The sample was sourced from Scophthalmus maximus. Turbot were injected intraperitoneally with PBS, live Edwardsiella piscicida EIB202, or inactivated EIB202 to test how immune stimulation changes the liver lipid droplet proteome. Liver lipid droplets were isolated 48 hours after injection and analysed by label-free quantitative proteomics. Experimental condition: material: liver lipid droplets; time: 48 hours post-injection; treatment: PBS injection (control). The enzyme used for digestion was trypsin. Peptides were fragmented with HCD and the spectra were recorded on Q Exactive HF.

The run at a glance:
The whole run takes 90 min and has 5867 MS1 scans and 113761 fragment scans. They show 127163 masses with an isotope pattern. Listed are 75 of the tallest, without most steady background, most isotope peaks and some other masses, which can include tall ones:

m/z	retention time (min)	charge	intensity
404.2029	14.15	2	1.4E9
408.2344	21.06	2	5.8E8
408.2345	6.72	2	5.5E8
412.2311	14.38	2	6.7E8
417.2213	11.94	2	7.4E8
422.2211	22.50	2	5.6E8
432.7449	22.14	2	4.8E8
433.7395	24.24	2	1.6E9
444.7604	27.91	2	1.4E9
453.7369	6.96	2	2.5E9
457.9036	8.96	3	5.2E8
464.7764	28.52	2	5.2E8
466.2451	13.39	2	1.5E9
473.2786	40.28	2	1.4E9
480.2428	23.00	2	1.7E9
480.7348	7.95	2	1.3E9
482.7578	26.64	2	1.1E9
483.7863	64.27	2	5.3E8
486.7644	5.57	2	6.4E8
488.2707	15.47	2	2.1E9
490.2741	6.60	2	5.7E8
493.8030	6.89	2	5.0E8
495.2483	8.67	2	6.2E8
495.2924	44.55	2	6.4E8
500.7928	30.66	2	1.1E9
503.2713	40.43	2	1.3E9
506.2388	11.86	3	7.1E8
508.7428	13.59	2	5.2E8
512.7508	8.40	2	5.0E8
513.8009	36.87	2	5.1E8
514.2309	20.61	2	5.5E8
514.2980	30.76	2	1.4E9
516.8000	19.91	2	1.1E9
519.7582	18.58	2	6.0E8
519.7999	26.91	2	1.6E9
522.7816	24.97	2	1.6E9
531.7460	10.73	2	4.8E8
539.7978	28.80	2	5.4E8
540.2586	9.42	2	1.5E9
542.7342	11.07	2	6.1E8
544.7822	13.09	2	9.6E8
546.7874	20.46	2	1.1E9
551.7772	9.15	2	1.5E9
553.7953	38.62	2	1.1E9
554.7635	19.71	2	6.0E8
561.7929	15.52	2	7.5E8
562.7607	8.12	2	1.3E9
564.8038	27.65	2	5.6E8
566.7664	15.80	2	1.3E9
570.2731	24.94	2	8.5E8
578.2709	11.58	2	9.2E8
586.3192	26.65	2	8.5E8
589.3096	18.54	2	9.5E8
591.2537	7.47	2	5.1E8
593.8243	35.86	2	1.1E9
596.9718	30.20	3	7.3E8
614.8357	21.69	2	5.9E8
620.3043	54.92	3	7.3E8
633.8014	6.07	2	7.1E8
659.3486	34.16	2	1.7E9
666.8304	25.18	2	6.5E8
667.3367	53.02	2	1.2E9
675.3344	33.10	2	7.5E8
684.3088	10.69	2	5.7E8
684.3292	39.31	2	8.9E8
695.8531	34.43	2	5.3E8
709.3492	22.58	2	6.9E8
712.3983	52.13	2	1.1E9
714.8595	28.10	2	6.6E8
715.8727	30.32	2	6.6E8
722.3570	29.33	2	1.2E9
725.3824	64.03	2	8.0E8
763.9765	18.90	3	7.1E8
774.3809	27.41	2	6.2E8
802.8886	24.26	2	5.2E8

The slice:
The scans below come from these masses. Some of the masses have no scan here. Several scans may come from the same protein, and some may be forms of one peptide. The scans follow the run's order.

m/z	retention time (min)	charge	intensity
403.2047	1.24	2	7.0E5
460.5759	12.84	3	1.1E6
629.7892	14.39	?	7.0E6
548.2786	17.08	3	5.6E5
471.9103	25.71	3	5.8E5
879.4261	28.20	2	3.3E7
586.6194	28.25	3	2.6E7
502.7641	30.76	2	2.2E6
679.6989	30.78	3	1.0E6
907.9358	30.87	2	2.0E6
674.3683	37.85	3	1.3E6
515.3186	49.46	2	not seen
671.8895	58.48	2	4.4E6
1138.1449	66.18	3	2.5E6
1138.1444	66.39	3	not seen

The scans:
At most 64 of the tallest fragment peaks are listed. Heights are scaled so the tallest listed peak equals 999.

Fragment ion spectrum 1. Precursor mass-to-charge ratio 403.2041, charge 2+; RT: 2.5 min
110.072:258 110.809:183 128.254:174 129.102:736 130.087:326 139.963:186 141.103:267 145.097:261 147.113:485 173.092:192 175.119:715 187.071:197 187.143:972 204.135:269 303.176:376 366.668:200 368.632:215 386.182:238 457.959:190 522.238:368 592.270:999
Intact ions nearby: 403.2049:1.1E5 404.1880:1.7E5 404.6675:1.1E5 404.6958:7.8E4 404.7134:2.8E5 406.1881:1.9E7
Peak identities: nothing assigned
Possible sequences: unidentified

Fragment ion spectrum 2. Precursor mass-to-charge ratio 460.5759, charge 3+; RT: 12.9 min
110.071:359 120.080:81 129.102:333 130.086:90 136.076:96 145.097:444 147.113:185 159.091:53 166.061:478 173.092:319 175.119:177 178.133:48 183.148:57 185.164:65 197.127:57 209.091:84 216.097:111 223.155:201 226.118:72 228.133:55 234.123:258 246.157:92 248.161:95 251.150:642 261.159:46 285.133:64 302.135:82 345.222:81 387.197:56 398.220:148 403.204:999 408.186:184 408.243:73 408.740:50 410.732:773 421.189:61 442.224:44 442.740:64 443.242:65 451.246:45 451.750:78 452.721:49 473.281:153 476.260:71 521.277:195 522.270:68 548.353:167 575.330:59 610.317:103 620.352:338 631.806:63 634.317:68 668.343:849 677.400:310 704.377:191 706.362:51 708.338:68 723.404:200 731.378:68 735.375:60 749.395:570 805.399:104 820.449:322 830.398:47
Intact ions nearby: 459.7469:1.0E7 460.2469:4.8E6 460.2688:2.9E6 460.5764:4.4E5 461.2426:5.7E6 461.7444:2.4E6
Peak identities: nothing assigned
Possible sequences: unassigned

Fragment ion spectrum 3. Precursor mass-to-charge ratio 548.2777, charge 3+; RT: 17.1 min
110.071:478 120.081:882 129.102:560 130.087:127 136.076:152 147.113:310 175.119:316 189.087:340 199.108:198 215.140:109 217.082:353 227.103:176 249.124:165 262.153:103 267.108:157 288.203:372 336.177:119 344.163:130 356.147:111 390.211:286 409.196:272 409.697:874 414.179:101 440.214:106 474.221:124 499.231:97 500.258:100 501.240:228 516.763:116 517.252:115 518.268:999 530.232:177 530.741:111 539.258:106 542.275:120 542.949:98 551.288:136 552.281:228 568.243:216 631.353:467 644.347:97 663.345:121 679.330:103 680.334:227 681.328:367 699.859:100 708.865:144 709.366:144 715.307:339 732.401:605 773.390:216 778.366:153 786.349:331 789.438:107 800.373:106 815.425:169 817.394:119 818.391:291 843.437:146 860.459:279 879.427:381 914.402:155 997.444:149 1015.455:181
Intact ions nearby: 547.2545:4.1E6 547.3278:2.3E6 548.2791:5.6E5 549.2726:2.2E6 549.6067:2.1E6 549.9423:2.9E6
Peak identities: 147.113 -> y1 +K, 644.347 -> y11++, 708.865 -> y12++ +E, 773.390 -> y13++ +E, 227.103 -> b2 +PE, 356.147 -> b3 +E, 129.102 -> y1-H2O, 130.087 -> y1-NH3, 699.859 -> y12-H2O++, 199.108 -> a2, 542.275 -> precursor-H2O+++, 709.366 -> y12++ M+1
Possible sequences:
* PEEIEKEEQALAEK - 55%
From: Multifunctional fusion protein (SLC25A38, A0A2U9CRC4), if the peptide is right

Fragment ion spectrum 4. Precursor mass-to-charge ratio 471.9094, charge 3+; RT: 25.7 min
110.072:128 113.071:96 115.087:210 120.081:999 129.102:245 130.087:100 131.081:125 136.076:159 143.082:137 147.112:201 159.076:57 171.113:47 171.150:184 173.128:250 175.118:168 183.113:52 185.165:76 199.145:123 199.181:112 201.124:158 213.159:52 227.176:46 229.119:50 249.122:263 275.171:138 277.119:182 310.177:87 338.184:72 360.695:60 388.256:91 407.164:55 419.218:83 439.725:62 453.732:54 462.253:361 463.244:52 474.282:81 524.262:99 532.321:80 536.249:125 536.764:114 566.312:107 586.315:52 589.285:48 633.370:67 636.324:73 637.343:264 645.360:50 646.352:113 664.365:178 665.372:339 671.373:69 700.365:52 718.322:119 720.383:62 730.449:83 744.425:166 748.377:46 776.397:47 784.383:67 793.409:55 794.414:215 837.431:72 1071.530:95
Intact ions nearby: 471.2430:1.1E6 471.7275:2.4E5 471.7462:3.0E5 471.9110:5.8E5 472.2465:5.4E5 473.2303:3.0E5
Peak identities: 147.112 -> y1 +K, 310.177 -> y2 +Y, 586.315 -> y4 +IY, 700.365 -> y5 +N, 837.431 -> y6 +H, 419.218 -> y6++, 1071.530 -> y8 +SF, 636.324 -> y10++ +TV, 143.082 -> b2 +AA, 129.102 -> y1-H2O, 130.087 -> y1-NH3, 115.087 -> a2, 110.072 -> H immonium, 120.081 -> F immonium, 136.076 -> Y immonium
Possible sequences:
* AATVSFHNIYYK - 95%
From: ABC transporter domain-containing protein (LOC118284085, A0A8D3B0Z6)

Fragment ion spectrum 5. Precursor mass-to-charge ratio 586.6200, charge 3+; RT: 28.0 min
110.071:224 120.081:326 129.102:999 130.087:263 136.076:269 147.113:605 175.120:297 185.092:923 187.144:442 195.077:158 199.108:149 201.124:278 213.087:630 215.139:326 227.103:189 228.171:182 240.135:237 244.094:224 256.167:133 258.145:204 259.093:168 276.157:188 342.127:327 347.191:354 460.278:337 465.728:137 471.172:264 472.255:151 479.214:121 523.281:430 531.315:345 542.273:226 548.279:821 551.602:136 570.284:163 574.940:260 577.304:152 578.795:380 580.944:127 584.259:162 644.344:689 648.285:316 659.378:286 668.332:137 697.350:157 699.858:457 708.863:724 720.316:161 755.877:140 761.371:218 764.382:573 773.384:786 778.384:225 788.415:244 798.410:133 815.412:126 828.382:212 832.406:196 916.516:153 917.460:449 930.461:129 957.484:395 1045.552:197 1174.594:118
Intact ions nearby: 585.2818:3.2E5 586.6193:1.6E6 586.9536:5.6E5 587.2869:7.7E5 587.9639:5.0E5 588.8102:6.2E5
Peak identities: 147.113 -> y1 +K, 276.157 -> y2 +E, 347.191 -> y3 +A, 460.278 -> y4 +L, 531.315 -> y5 +A, 659.378 -> y6 +Q, 788.415 -> y7 +E, 917.460 -> y8 +E, 1045.552 -> y9 +K, 523.281 -> y9++, 1174.594 -> y10 +E, 644.344 -> y11++ +I, 708.863 -> y12++ +E, 773.384 -> y13++ +E, 548.279 -> y14+++ +P, 213.087 -> b2 +DP, 342.127 -> b3 +E, 471.172 -> b4 +E, 584.259 -> b5 +I, 129.102 -> y1-H2O, 130.087 -> y1-NH3, 258.145 -> y2-H2O, 578.795 -> y10-H2O++, 699.858 -> y12-H2O++, 764.382 -> y13-H2O++, 195.077 -> b2-H2O, 185.092 -> a2, 580.944 -> precursor-NH3+++, 199.108 -> internal PE-CO, 227.103 -> internal PE, 256.167 -> internal ALA, 259.093 -> internal EE
Possible sequences:
* DPEEIEKEEQALAEK - 99%
From: Multifunctional fusion protein (SLC25A38, A0A2U9CRC4)

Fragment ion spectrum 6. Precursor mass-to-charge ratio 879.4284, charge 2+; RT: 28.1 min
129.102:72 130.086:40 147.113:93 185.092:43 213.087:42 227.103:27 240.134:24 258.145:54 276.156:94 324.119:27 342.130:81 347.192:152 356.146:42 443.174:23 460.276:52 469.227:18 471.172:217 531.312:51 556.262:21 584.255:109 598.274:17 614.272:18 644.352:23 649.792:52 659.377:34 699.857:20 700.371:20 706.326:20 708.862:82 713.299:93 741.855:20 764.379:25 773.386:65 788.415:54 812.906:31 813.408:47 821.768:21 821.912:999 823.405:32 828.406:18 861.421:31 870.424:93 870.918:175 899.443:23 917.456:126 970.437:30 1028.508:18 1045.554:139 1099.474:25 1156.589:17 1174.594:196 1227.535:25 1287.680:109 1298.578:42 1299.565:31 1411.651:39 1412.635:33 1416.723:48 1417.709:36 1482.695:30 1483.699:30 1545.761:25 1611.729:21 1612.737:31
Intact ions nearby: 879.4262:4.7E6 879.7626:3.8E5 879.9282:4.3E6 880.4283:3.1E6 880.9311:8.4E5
The same neutral mass as scan 5, in a different charge state and at about the same time. Shared peaks include that scan's y5, y6, y7, y8, y9, y10, y12++ and y13++.
Peak identities: 147.113 -> y1 +K, 276.156 -> y2 +E, 347.192 -> y3 +A, 460.276 -> y4 +L, 531.312 -> y5 +A, 659.377 -> y6 +Q, 788.415 -> y7 +E, 917.456 -> y8 +E, 1045.554 -> y9 +K, 1174.594 -> y10 +E, 1287.680 -> y11 +I, 1416.723 -> y12 +E, 708.862 -> y12++, 1545.761 -> y13 +E, 773.386 -> y13++, 821.912 -> y14++ +P, 213.087 -> b2 +DP, 342.130 -> b3 +E, 471.172 -> b4 +E, 584.255 -> b5 +I, 713.299 -> b6 +E, 970.437 -> b8 +KE, 1099.474 -> b9 +E, 1227.535 -> b10 +Q, 614.272 -> b10++, 1298.578 -> b11 +A, 649.792 -> b11++, 1411.651 -> b12 +L, 706.326 -> b12++, 1482.695 -> b13 +A, 741.855 -> b13++, 1611.729 -> b14 +E, 129.102 -> y1-H2O, 130.086 -> y1-NH3, 258.145 -> y2-H2O, 899.443 -> y8-H2O, 1156.589 -> y10-H2O, 699.857 -> y12-H2O++, 764.379 -> y13-H2O++, 812.906 -> y14-H2O++, 324.119 -> b3-H2O, 185.092 -> a2, 443.174 -> a4, 556.262 -> a5, 870.424 -> precursor-H2O++, 870.918 -> precursor-NH3++, 227.103 -> internal PE, 356.146 -> internal PEE, 469.227 -> internal PEEI, 598.274 -> internal PEEIE, 813.408 -> y14-H2O++ M+1, 1483.699 -> b13 M+1, 1612.737 -> b14 M+1
Possible sequences:
* DPEEIEKEEQALAEK - 99%
From: Multifunctional fusion protein (SLC25A38, A0A2U9CRC4)

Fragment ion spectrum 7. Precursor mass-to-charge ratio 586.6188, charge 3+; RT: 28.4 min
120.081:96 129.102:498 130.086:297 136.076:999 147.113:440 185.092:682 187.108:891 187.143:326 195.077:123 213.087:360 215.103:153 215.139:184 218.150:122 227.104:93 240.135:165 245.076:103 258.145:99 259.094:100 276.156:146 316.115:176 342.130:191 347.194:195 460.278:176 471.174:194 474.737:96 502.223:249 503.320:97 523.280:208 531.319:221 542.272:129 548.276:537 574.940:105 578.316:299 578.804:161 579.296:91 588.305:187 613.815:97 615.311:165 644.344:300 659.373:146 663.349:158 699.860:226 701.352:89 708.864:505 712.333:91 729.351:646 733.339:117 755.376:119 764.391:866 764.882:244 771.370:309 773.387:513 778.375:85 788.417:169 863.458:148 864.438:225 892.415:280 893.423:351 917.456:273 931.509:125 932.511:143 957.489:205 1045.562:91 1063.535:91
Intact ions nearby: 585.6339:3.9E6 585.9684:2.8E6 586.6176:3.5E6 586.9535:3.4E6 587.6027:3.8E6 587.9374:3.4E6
The same precursor as scan 5 and at about the same time. The peaks in common include scan 5's y7, y8, y9, y9++, y11++, y12++, y13++ and y14+++.
Peak identities: 147.113 -> y1 +K, 276.156 -> y2 +E, 347.194 -> y3 +A, 460.278 -> y4 +L, 531.319 -> y5 +A, 659.373 -> y6 +Q, 788.417 -> y7 +E, 917.456 -> y8 +E, 1045.562 -> y9 +K, 523.280 -> y9++, 644.344 -> y11++ +IE, 708.864 -> y12++ +E, 773.387 -> y13++ +E, 548.276 -> y14+++ +P, 213.087 -> b2 +DP, 342.130 -> b3 +E, 471.174 -> b4 +E, 129.102 -> y1-H2O, 130.086 -> y1-NH3, 258.145 -> y2-H2O, 699.860 -> y12-H2O++, 195.077 -> b2-H2O, 733.339 -> b13-NH3++, 185.092 -> a2, 227.104 -> internal PE, 259.094 -> internal EE
Possible sequences:
* DPEEIEKEEQALAEK - 99%
From: Multifunctional fusion protein (SLC25A38, A0A2U9CRC4)

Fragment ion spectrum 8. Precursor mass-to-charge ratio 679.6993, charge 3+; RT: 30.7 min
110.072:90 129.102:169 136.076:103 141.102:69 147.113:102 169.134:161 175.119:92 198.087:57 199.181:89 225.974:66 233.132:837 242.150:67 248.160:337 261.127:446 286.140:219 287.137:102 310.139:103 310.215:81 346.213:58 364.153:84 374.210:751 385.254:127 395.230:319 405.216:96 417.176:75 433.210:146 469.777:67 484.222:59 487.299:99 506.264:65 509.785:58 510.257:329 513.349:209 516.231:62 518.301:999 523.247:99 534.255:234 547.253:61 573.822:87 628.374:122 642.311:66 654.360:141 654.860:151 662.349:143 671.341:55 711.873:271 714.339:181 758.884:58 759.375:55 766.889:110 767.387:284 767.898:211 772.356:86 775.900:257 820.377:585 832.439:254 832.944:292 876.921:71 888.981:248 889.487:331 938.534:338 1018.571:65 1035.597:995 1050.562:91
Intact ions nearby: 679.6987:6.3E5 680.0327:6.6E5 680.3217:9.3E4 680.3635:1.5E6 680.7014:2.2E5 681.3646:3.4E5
Peak identities: 175.119 -> y1 +R, 385.254 -> y3 +PL, 513.349 -> y4 +K, 628.374 -> y5 +D, 938.534 -> y8 +PNV, 469.777 -> y8++, 1035.597 -> y9 +P, 518.301 -> y9++, 654.360 -> y12++ +GSQ, 711.873 -> y13++ +D, 775.900 -> y14++ +Q, 832.439 -> y15++ +I, 888.981 -> y16++ +L, 261.127 -> b2 +M[Oxidation]I, 374.210 -> b3 +L, 487.299 -> b4 +I, 1018.571 -> y9-NH3, 509.785 -> y9-NH3++, 573.822 -> y10-NH3++, 766.889 -> y14-H2O++, 767.387 -> y14-NH3++, 310.215 -> b3-CH4SO, 233.132 -> a2, 346.213 -> a3, 242.150 -> internal IQ, 523.247 -> internal PPNVD, 654.860 -> y12++ M+1, 832.944 -> y15++ M+1, 889.487 -> y16++ M+1
Possible sequences:
* M[Oxidation]ILIQDGSQPPNVDKPLR - 99%
From: KH-type splicing regulatory protein (LOC118312107, A0A8D2ZSF1)

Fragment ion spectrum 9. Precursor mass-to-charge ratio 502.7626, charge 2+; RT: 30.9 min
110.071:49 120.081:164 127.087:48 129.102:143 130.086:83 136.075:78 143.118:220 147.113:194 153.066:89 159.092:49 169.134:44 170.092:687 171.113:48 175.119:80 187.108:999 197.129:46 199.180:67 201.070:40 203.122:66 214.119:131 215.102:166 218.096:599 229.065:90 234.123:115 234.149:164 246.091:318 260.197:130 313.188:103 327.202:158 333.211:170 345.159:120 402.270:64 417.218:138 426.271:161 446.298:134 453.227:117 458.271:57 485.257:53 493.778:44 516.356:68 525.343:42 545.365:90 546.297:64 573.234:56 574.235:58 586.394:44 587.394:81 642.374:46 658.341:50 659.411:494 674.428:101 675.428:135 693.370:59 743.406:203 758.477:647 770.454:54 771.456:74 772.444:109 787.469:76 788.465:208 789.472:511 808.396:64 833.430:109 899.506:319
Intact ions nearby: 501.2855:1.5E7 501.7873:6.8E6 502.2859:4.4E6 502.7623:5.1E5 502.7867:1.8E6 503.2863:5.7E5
Peak identities: nothing assigned
Possible sequences: not identified

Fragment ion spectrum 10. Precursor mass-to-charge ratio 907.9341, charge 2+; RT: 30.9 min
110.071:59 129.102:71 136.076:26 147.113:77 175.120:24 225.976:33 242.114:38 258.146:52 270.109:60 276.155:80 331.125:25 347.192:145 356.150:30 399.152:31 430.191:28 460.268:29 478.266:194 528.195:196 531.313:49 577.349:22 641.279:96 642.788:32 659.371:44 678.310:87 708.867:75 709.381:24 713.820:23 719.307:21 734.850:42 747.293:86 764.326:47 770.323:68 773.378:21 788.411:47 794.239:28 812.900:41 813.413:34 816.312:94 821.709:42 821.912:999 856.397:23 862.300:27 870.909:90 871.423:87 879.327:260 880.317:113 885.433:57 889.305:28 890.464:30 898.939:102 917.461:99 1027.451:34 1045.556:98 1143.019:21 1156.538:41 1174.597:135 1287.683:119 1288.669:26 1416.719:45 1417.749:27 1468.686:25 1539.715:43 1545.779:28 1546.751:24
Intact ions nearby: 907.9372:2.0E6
Compared with scan 6, this peptide measures about 57.01 Da heavier. Recurring here: scan 6's y9, y10, y11, y12, y12++, y13, y13++ and y14++. Shifted by that mass: that scan's b3 to 399.152, b4 to 528.195, b5 to 641.279, b6 to 770.323, b8 to 1027.451.
Peak identities: 147.113 -> y1 +K, 276.155 -> y2 +E, 347.192 -> y3 +A, 531.313 -> y5 +AL, 659.371 -> y6 +Q, 788.411 -> y7 +E, 917.461 -> y8 +E, 1045.556 -> y9 +K, 1174.597 -> y10 +E, 1287.683 -> y11 +I, 1416.719 -> y12 +E, 708.867 -> y12++, 1545.779 -> y13 +E, 773.378 -> y13++, 821.912 -> y14++ +P, 270.109 -> b2 +[Carbamidomethyl]-DP, 399.152 -> b3 +E, 528.195 -> b4 +E, 641.279 -> b5 +I, 770.323 -> b6 +E, 1027.451 -> b8 +KE, 642.788 -> b10++ +EQ, 678.310 -> b11++ +A, 1468.686 -> b12 +L, 734.850 -> b12++, 1539.715 -> b13 +A, 129.102 -> y1-H2O, 258.146 -> y2-H2O, 812.900 -> y14-H2O++, 813.413 -> y14-NH3++, 242.114 -> a2, 898.939 -> precursor-H2O++
Possible sequences:
* [Carbamidomethyl]-DPEEIEKEEQALAEK - 75%
* D[Carbamidomethyl]PEEIEKEEQALAEK - 15%
From: Multifunctional fusion protein (SLC25A38, A0A2U9CRC4)

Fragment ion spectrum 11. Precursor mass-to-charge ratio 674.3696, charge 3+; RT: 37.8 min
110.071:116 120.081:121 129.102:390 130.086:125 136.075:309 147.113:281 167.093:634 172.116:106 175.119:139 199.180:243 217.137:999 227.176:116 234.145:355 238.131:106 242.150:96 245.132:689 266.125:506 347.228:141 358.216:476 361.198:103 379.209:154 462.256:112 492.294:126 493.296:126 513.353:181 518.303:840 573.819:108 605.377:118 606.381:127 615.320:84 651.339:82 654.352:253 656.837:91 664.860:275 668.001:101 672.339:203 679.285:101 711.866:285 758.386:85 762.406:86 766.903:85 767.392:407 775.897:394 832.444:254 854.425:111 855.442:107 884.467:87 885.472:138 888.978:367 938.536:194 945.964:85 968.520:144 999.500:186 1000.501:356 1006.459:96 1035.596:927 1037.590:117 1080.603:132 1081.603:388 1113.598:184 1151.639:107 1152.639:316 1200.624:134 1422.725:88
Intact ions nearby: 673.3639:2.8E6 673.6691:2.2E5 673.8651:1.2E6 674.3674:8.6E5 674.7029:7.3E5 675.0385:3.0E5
Relative to scan 8, the neutral mass is about 15.99 Da lighter. The peaks in common include that scan's y8, y9, y9++, y12++, y13++, y14++, y15++ and y16++. Shifted by that mass: that scan's b2 to 245.132, b3 to 358.216.
Peak identities: 175.119 -> y1 +R, 513.353 -> y4 +KPL, 938.536 -> y8, 1035.596 -> y9 +P, 518.303 -> y9++, 654.352 -> y12++ +GSQ, 1422.725 -> y13 +D, 711.866 -> y13++, 775.897 -> y14++ +Q, 832.444 -> y15++ +I, 888.978 -> y16++ +L, 245.132 -> b2 +MI, 358.216 -> b3 +L, 573.819 -> y10-NH3++, 766.903 -> y14-H2O++, 767.392 -> y14-NH3++, 217.137 -> a2, 199.180 -> internal IL-CO, 227.176 -> internal IL, 242.150 -> internal IQ
Possible sequences:
* MILIQDGSQPPNVDKPLR - 99%
From: KH-type splicing regulatory protein (LOC118312107, A0A8D2ZSF1)

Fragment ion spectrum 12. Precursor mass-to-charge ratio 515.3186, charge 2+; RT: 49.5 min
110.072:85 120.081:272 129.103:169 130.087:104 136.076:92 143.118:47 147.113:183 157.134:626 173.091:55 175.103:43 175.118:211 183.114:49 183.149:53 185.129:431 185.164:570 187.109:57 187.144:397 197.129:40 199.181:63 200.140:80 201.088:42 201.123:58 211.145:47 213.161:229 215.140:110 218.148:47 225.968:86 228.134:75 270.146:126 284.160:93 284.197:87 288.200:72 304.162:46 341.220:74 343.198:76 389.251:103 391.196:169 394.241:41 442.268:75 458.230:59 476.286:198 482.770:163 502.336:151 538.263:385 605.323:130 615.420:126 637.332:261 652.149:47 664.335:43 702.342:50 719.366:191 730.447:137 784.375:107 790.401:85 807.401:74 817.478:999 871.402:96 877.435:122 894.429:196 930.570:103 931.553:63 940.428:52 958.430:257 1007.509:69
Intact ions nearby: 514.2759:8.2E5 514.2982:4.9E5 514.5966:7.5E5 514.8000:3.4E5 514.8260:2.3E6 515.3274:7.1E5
Peak identities: 175.118 -> y1 +R, 288.200 -> y2 +L, 389.251 -> y3 +T, 502.336 -> y4 +I, 615.420 -> y5 +I, 730.447 -> y6 +D, 817.478 -> y7 +S, 930.570 -> y8 +L, 213.161 -> b2 +VL, 185.164 -> a2
Possible sequences:
* VLSDIITLR - 99%
From: ABC transporter domain-containing protein (LOC118284085, A0A8D3B0Z6)
Likely co-fragmented peptide: TLQVLLSANESTLR/3 at m/z 515.63, with 215.140 -> b2, 343.198 -> b3, 442.268 -> b4, 476.286 -> y4, 605.323 -> y5, 719.366 -> y6, 790.401 -> y7, 877.435 -> y8

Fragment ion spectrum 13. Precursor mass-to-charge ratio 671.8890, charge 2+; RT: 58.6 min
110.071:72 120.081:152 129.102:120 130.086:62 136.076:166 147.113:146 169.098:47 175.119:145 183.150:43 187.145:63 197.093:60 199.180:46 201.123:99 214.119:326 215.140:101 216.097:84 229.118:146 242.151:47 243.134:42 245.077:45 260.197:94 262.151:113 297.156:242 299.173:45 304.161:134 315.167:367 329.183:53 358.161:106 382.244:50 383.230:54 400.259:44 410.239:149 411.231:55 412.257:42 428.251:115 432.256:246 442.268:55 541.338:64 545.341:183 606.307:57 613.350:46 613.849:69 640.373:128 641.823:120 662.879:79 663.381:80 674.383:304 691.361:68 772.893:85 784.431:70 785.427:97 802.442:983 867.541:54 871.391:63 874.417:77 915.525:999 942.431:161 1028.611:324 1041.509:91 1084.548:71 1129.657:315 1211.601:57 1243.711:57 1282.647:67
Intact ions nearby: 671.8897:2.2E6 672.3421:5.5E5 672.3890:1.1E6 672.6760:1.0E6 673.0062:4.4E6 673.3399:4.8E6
Peak identities: 175.119 -> y1 +R, 262.151 -> y2 +S, 432.256 -> y4 +GL, 545.341 -> y5 +L, 674.383 -> y6 +E, 802.442 -> y7 +Q, 915.525 -> y8 +I, 1028.611 -> y9 +L, 1129.657 -> y10 +T, 1243.711 -> y11 +N, 214.119 -> b2 +VN, 315.167 -> b3 +T, 428.251 -> b4 +L, 541.338 -> b5 +I, 329.183 -> y6-NH3++, 784.431 -> y7-H2O, 613.350 -> y11-H2O++, 197.093 -> b2-NH3, 297.156 -> b3-H2O, 410.239 -> b4-H2O, 662.879 -> precursor-H2O++, 663.381 -> precursor-NH3++, 187.145 -> internal TL-CO, 201.123 -> internal LS, 215.140 -> internal TL, 216.097 -> internal NT, 242.151 -> internal IQ, 243.134 -> internal EL, 442.268 -> internal NTLI, 613.849 -> y11-H2O++ M+1
Possible sequences:
* VNTLIQELGLSR - 99%
From: ABC transporter domain-containing protein (LOC118284085, A0A8D3B0Z6)

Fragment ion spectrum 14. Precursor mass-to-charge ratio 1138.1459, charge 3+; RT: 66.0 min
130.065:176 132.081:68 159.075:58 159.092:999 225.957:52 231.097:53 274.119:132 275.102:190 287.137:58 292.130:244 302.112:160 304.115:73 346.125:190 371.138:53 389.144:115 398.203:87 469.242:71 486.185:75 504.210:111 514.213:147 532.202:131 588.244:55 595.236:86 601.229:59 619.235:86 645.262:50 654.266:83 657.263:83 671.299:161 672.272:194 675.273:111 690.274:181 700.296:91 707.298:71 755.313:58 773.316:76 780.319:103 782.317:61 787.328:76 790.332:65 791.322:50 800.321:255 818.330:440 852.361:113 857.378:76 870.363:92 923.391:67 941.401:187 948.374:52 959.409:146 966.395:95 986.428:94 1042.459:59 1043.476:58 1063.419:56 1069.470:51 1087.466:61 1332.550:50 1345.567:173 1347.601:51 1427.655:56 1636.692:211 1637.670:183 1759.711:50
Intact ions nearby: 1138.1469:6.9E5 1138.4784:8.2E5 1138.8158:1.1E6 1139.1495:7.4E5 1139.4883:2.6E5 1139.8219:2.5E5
Peak identities: 292.130 -> y2 +WS, 595.236 -> y5 +TSD, 780.319 -> y8 +GGA, 966.395 -> y9 +W, 1636.692 -> y16, 231.097 -> b2 +TE, 346.125 -> b3 +D, 532.202 -> b4 +W, 619.235 -> b5 +S, 690.274 -> b6 +A, 818.330 -> b7 +Q, 986.428 -> b9 +PA, 1087.466 -> b10 +T, 274.119 -> y2-H2O, 389.144 -> y3-H2O, 948.374 -> y9-H2O, 1063.419 -> y10-H2O, 601.229 -> b5-H2O, 672.272 -> b6-H2O, 800.321 -> b7-H2O, 1069.470 -> b10-H2O, 1759.711 -> b16-NH3, 504.210 -> a4, 790.332 -> a7, 159.075 -> internal SA, 287.137 -> internal SAQ, 302.112 -> internal DW, 304.115 -> internal TSD, 398.203 -> internal QPAT, 469.242 -> internal PTAQA, 514.213 -> internal PATED, 700.296 -> internal PATEDW, 159.092 -> W immonium
Possible sequences:
* TEDWSAQPATEDWSTAPTAQASDWGGATSDWS - 90%
From: Multifunctional fusion protein (SLC25A38, A0A2U9CRC4)

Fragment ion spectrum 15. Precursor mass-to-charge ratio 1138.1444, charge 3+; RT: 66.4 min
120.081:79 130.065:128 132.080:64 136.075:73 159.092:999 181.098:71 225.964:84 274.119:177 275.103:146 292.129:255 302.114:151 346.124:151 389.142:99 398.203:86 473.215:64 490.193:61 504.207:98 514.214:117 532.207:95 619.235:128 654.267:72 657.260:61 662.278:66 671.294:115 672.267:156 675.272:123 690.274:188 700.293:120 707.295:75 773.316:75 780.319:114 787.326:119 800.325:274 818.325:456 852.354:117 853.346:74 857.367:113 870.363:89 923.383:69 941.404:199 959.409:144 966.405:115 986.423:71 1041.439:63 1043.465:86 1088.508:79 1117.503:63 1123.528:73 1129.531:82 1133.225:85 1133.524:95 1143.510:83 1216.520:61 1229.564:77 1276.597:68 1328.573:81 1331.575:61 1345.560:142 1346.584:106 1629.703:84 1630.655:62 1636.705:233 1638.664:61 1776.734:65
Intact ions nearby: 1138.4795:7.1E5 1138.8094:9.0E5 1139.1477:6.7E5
The same precursor as scan 14 and at about the same time. The peaks in common include that scan's b5, b6, b7, b9, y2, y8, y9 and y16.
Peak identities: 292.129 -> y2 +WS, 780.319 -> y8, 966.405 -> y9 +W, 1636.705 -> y16, 346.124 -> b3 +TED, 532.207 -> b4 +W, 619.235 -> b5 +S, 690.274 -> b6 +A, 818.325 -> b7 +Q, 986.423 -> b9 +PA, 1216.520 -> b11 +TE, 1776.734 -> b16, 274.119 -> y2-H2O, 389.142 -> y3-H2O, 672.267 -> b6-H2O, 800.325 -> b7-H2O, 504.207 -> a4, 662.278 -> a6, 302.114 -> internal DW, 398.203 -> internal QPAT, 473.215 -> internal WSAQ, 490.193 -> internal DWST, 514.214 -> internal PATED, 700.293 -> internal PATEDW, 159.092 -> W immonium
Possible sequences:
* TEDWSAQPATEDWSTAPTAQASDWGGATSDWS - 90%
From: Multifunctional fusion protein (SLC25A38, A0A2U9CRC4)

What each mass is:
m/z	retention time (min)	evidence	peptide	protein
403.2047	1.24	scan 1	unassigned	-
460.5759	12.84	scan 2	unassigned	-
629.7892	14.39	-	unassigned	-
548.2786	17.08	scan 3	PEEIEKEEQALAEK (uncertain)	SLC25A38, if the peptide is right
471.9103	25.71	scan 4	AATVSFHNIYYK	ABC transporter domain-containing protein (A0A8D3B0Z6)
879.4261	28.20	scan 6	DPEEIEKEEQALAEK	SLC25A38
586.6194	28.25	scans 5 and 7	DPEEIEKEEQALAEK	SLC25A38
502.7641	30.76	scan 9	unassigned	-
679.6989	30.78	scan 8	M[Oxidation]ILIQDGSQPPNVDKPLR	KH-type splicing regulatory protein (A0A8D2ZSF1)
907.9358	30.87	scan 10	[Carbamidomethyl]-DPEEIEKEEQALAEK (site uncertain)	SLC25A38
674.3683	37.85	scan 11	MILIQDGSQPPNVDKPLR	KH-type splicing regulatory protein (A0A8D2ZSF1)
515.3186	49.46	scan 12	VLSDIITLR	ABC transporter domain-containing protein (A0A8D3B0Z6)
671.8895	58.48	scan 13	VNTLIQELGLSR	ABC transporter domain-containing protein (A0A8D3B0Z6)
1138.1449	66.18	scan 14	TEDWSAQPATEDWSTAPTAQASDWGGATSDWS	SLC25A38
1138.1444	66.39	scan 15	TEDWSAQPATEDWSTAPTAQASDWGGATSDWS	SLC25A38

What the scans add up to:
- Scans 4, 12 and 13: 3 peptides of ABC transporter domain-containing protein (LOC118284085, A0A8D3B0Z6). These scans cover residues 45-56, 172-183 and 479-487 of its 669 residues.
- Scans 5, 6, 7, 10, 14 and 15: 2 peptides of Multifunctional fusion protein (SLC25A38, A0A2U9CRC4). These scans cover residues 499-513 and 563-594 of its 594 residues. Scan 3 may belong here too.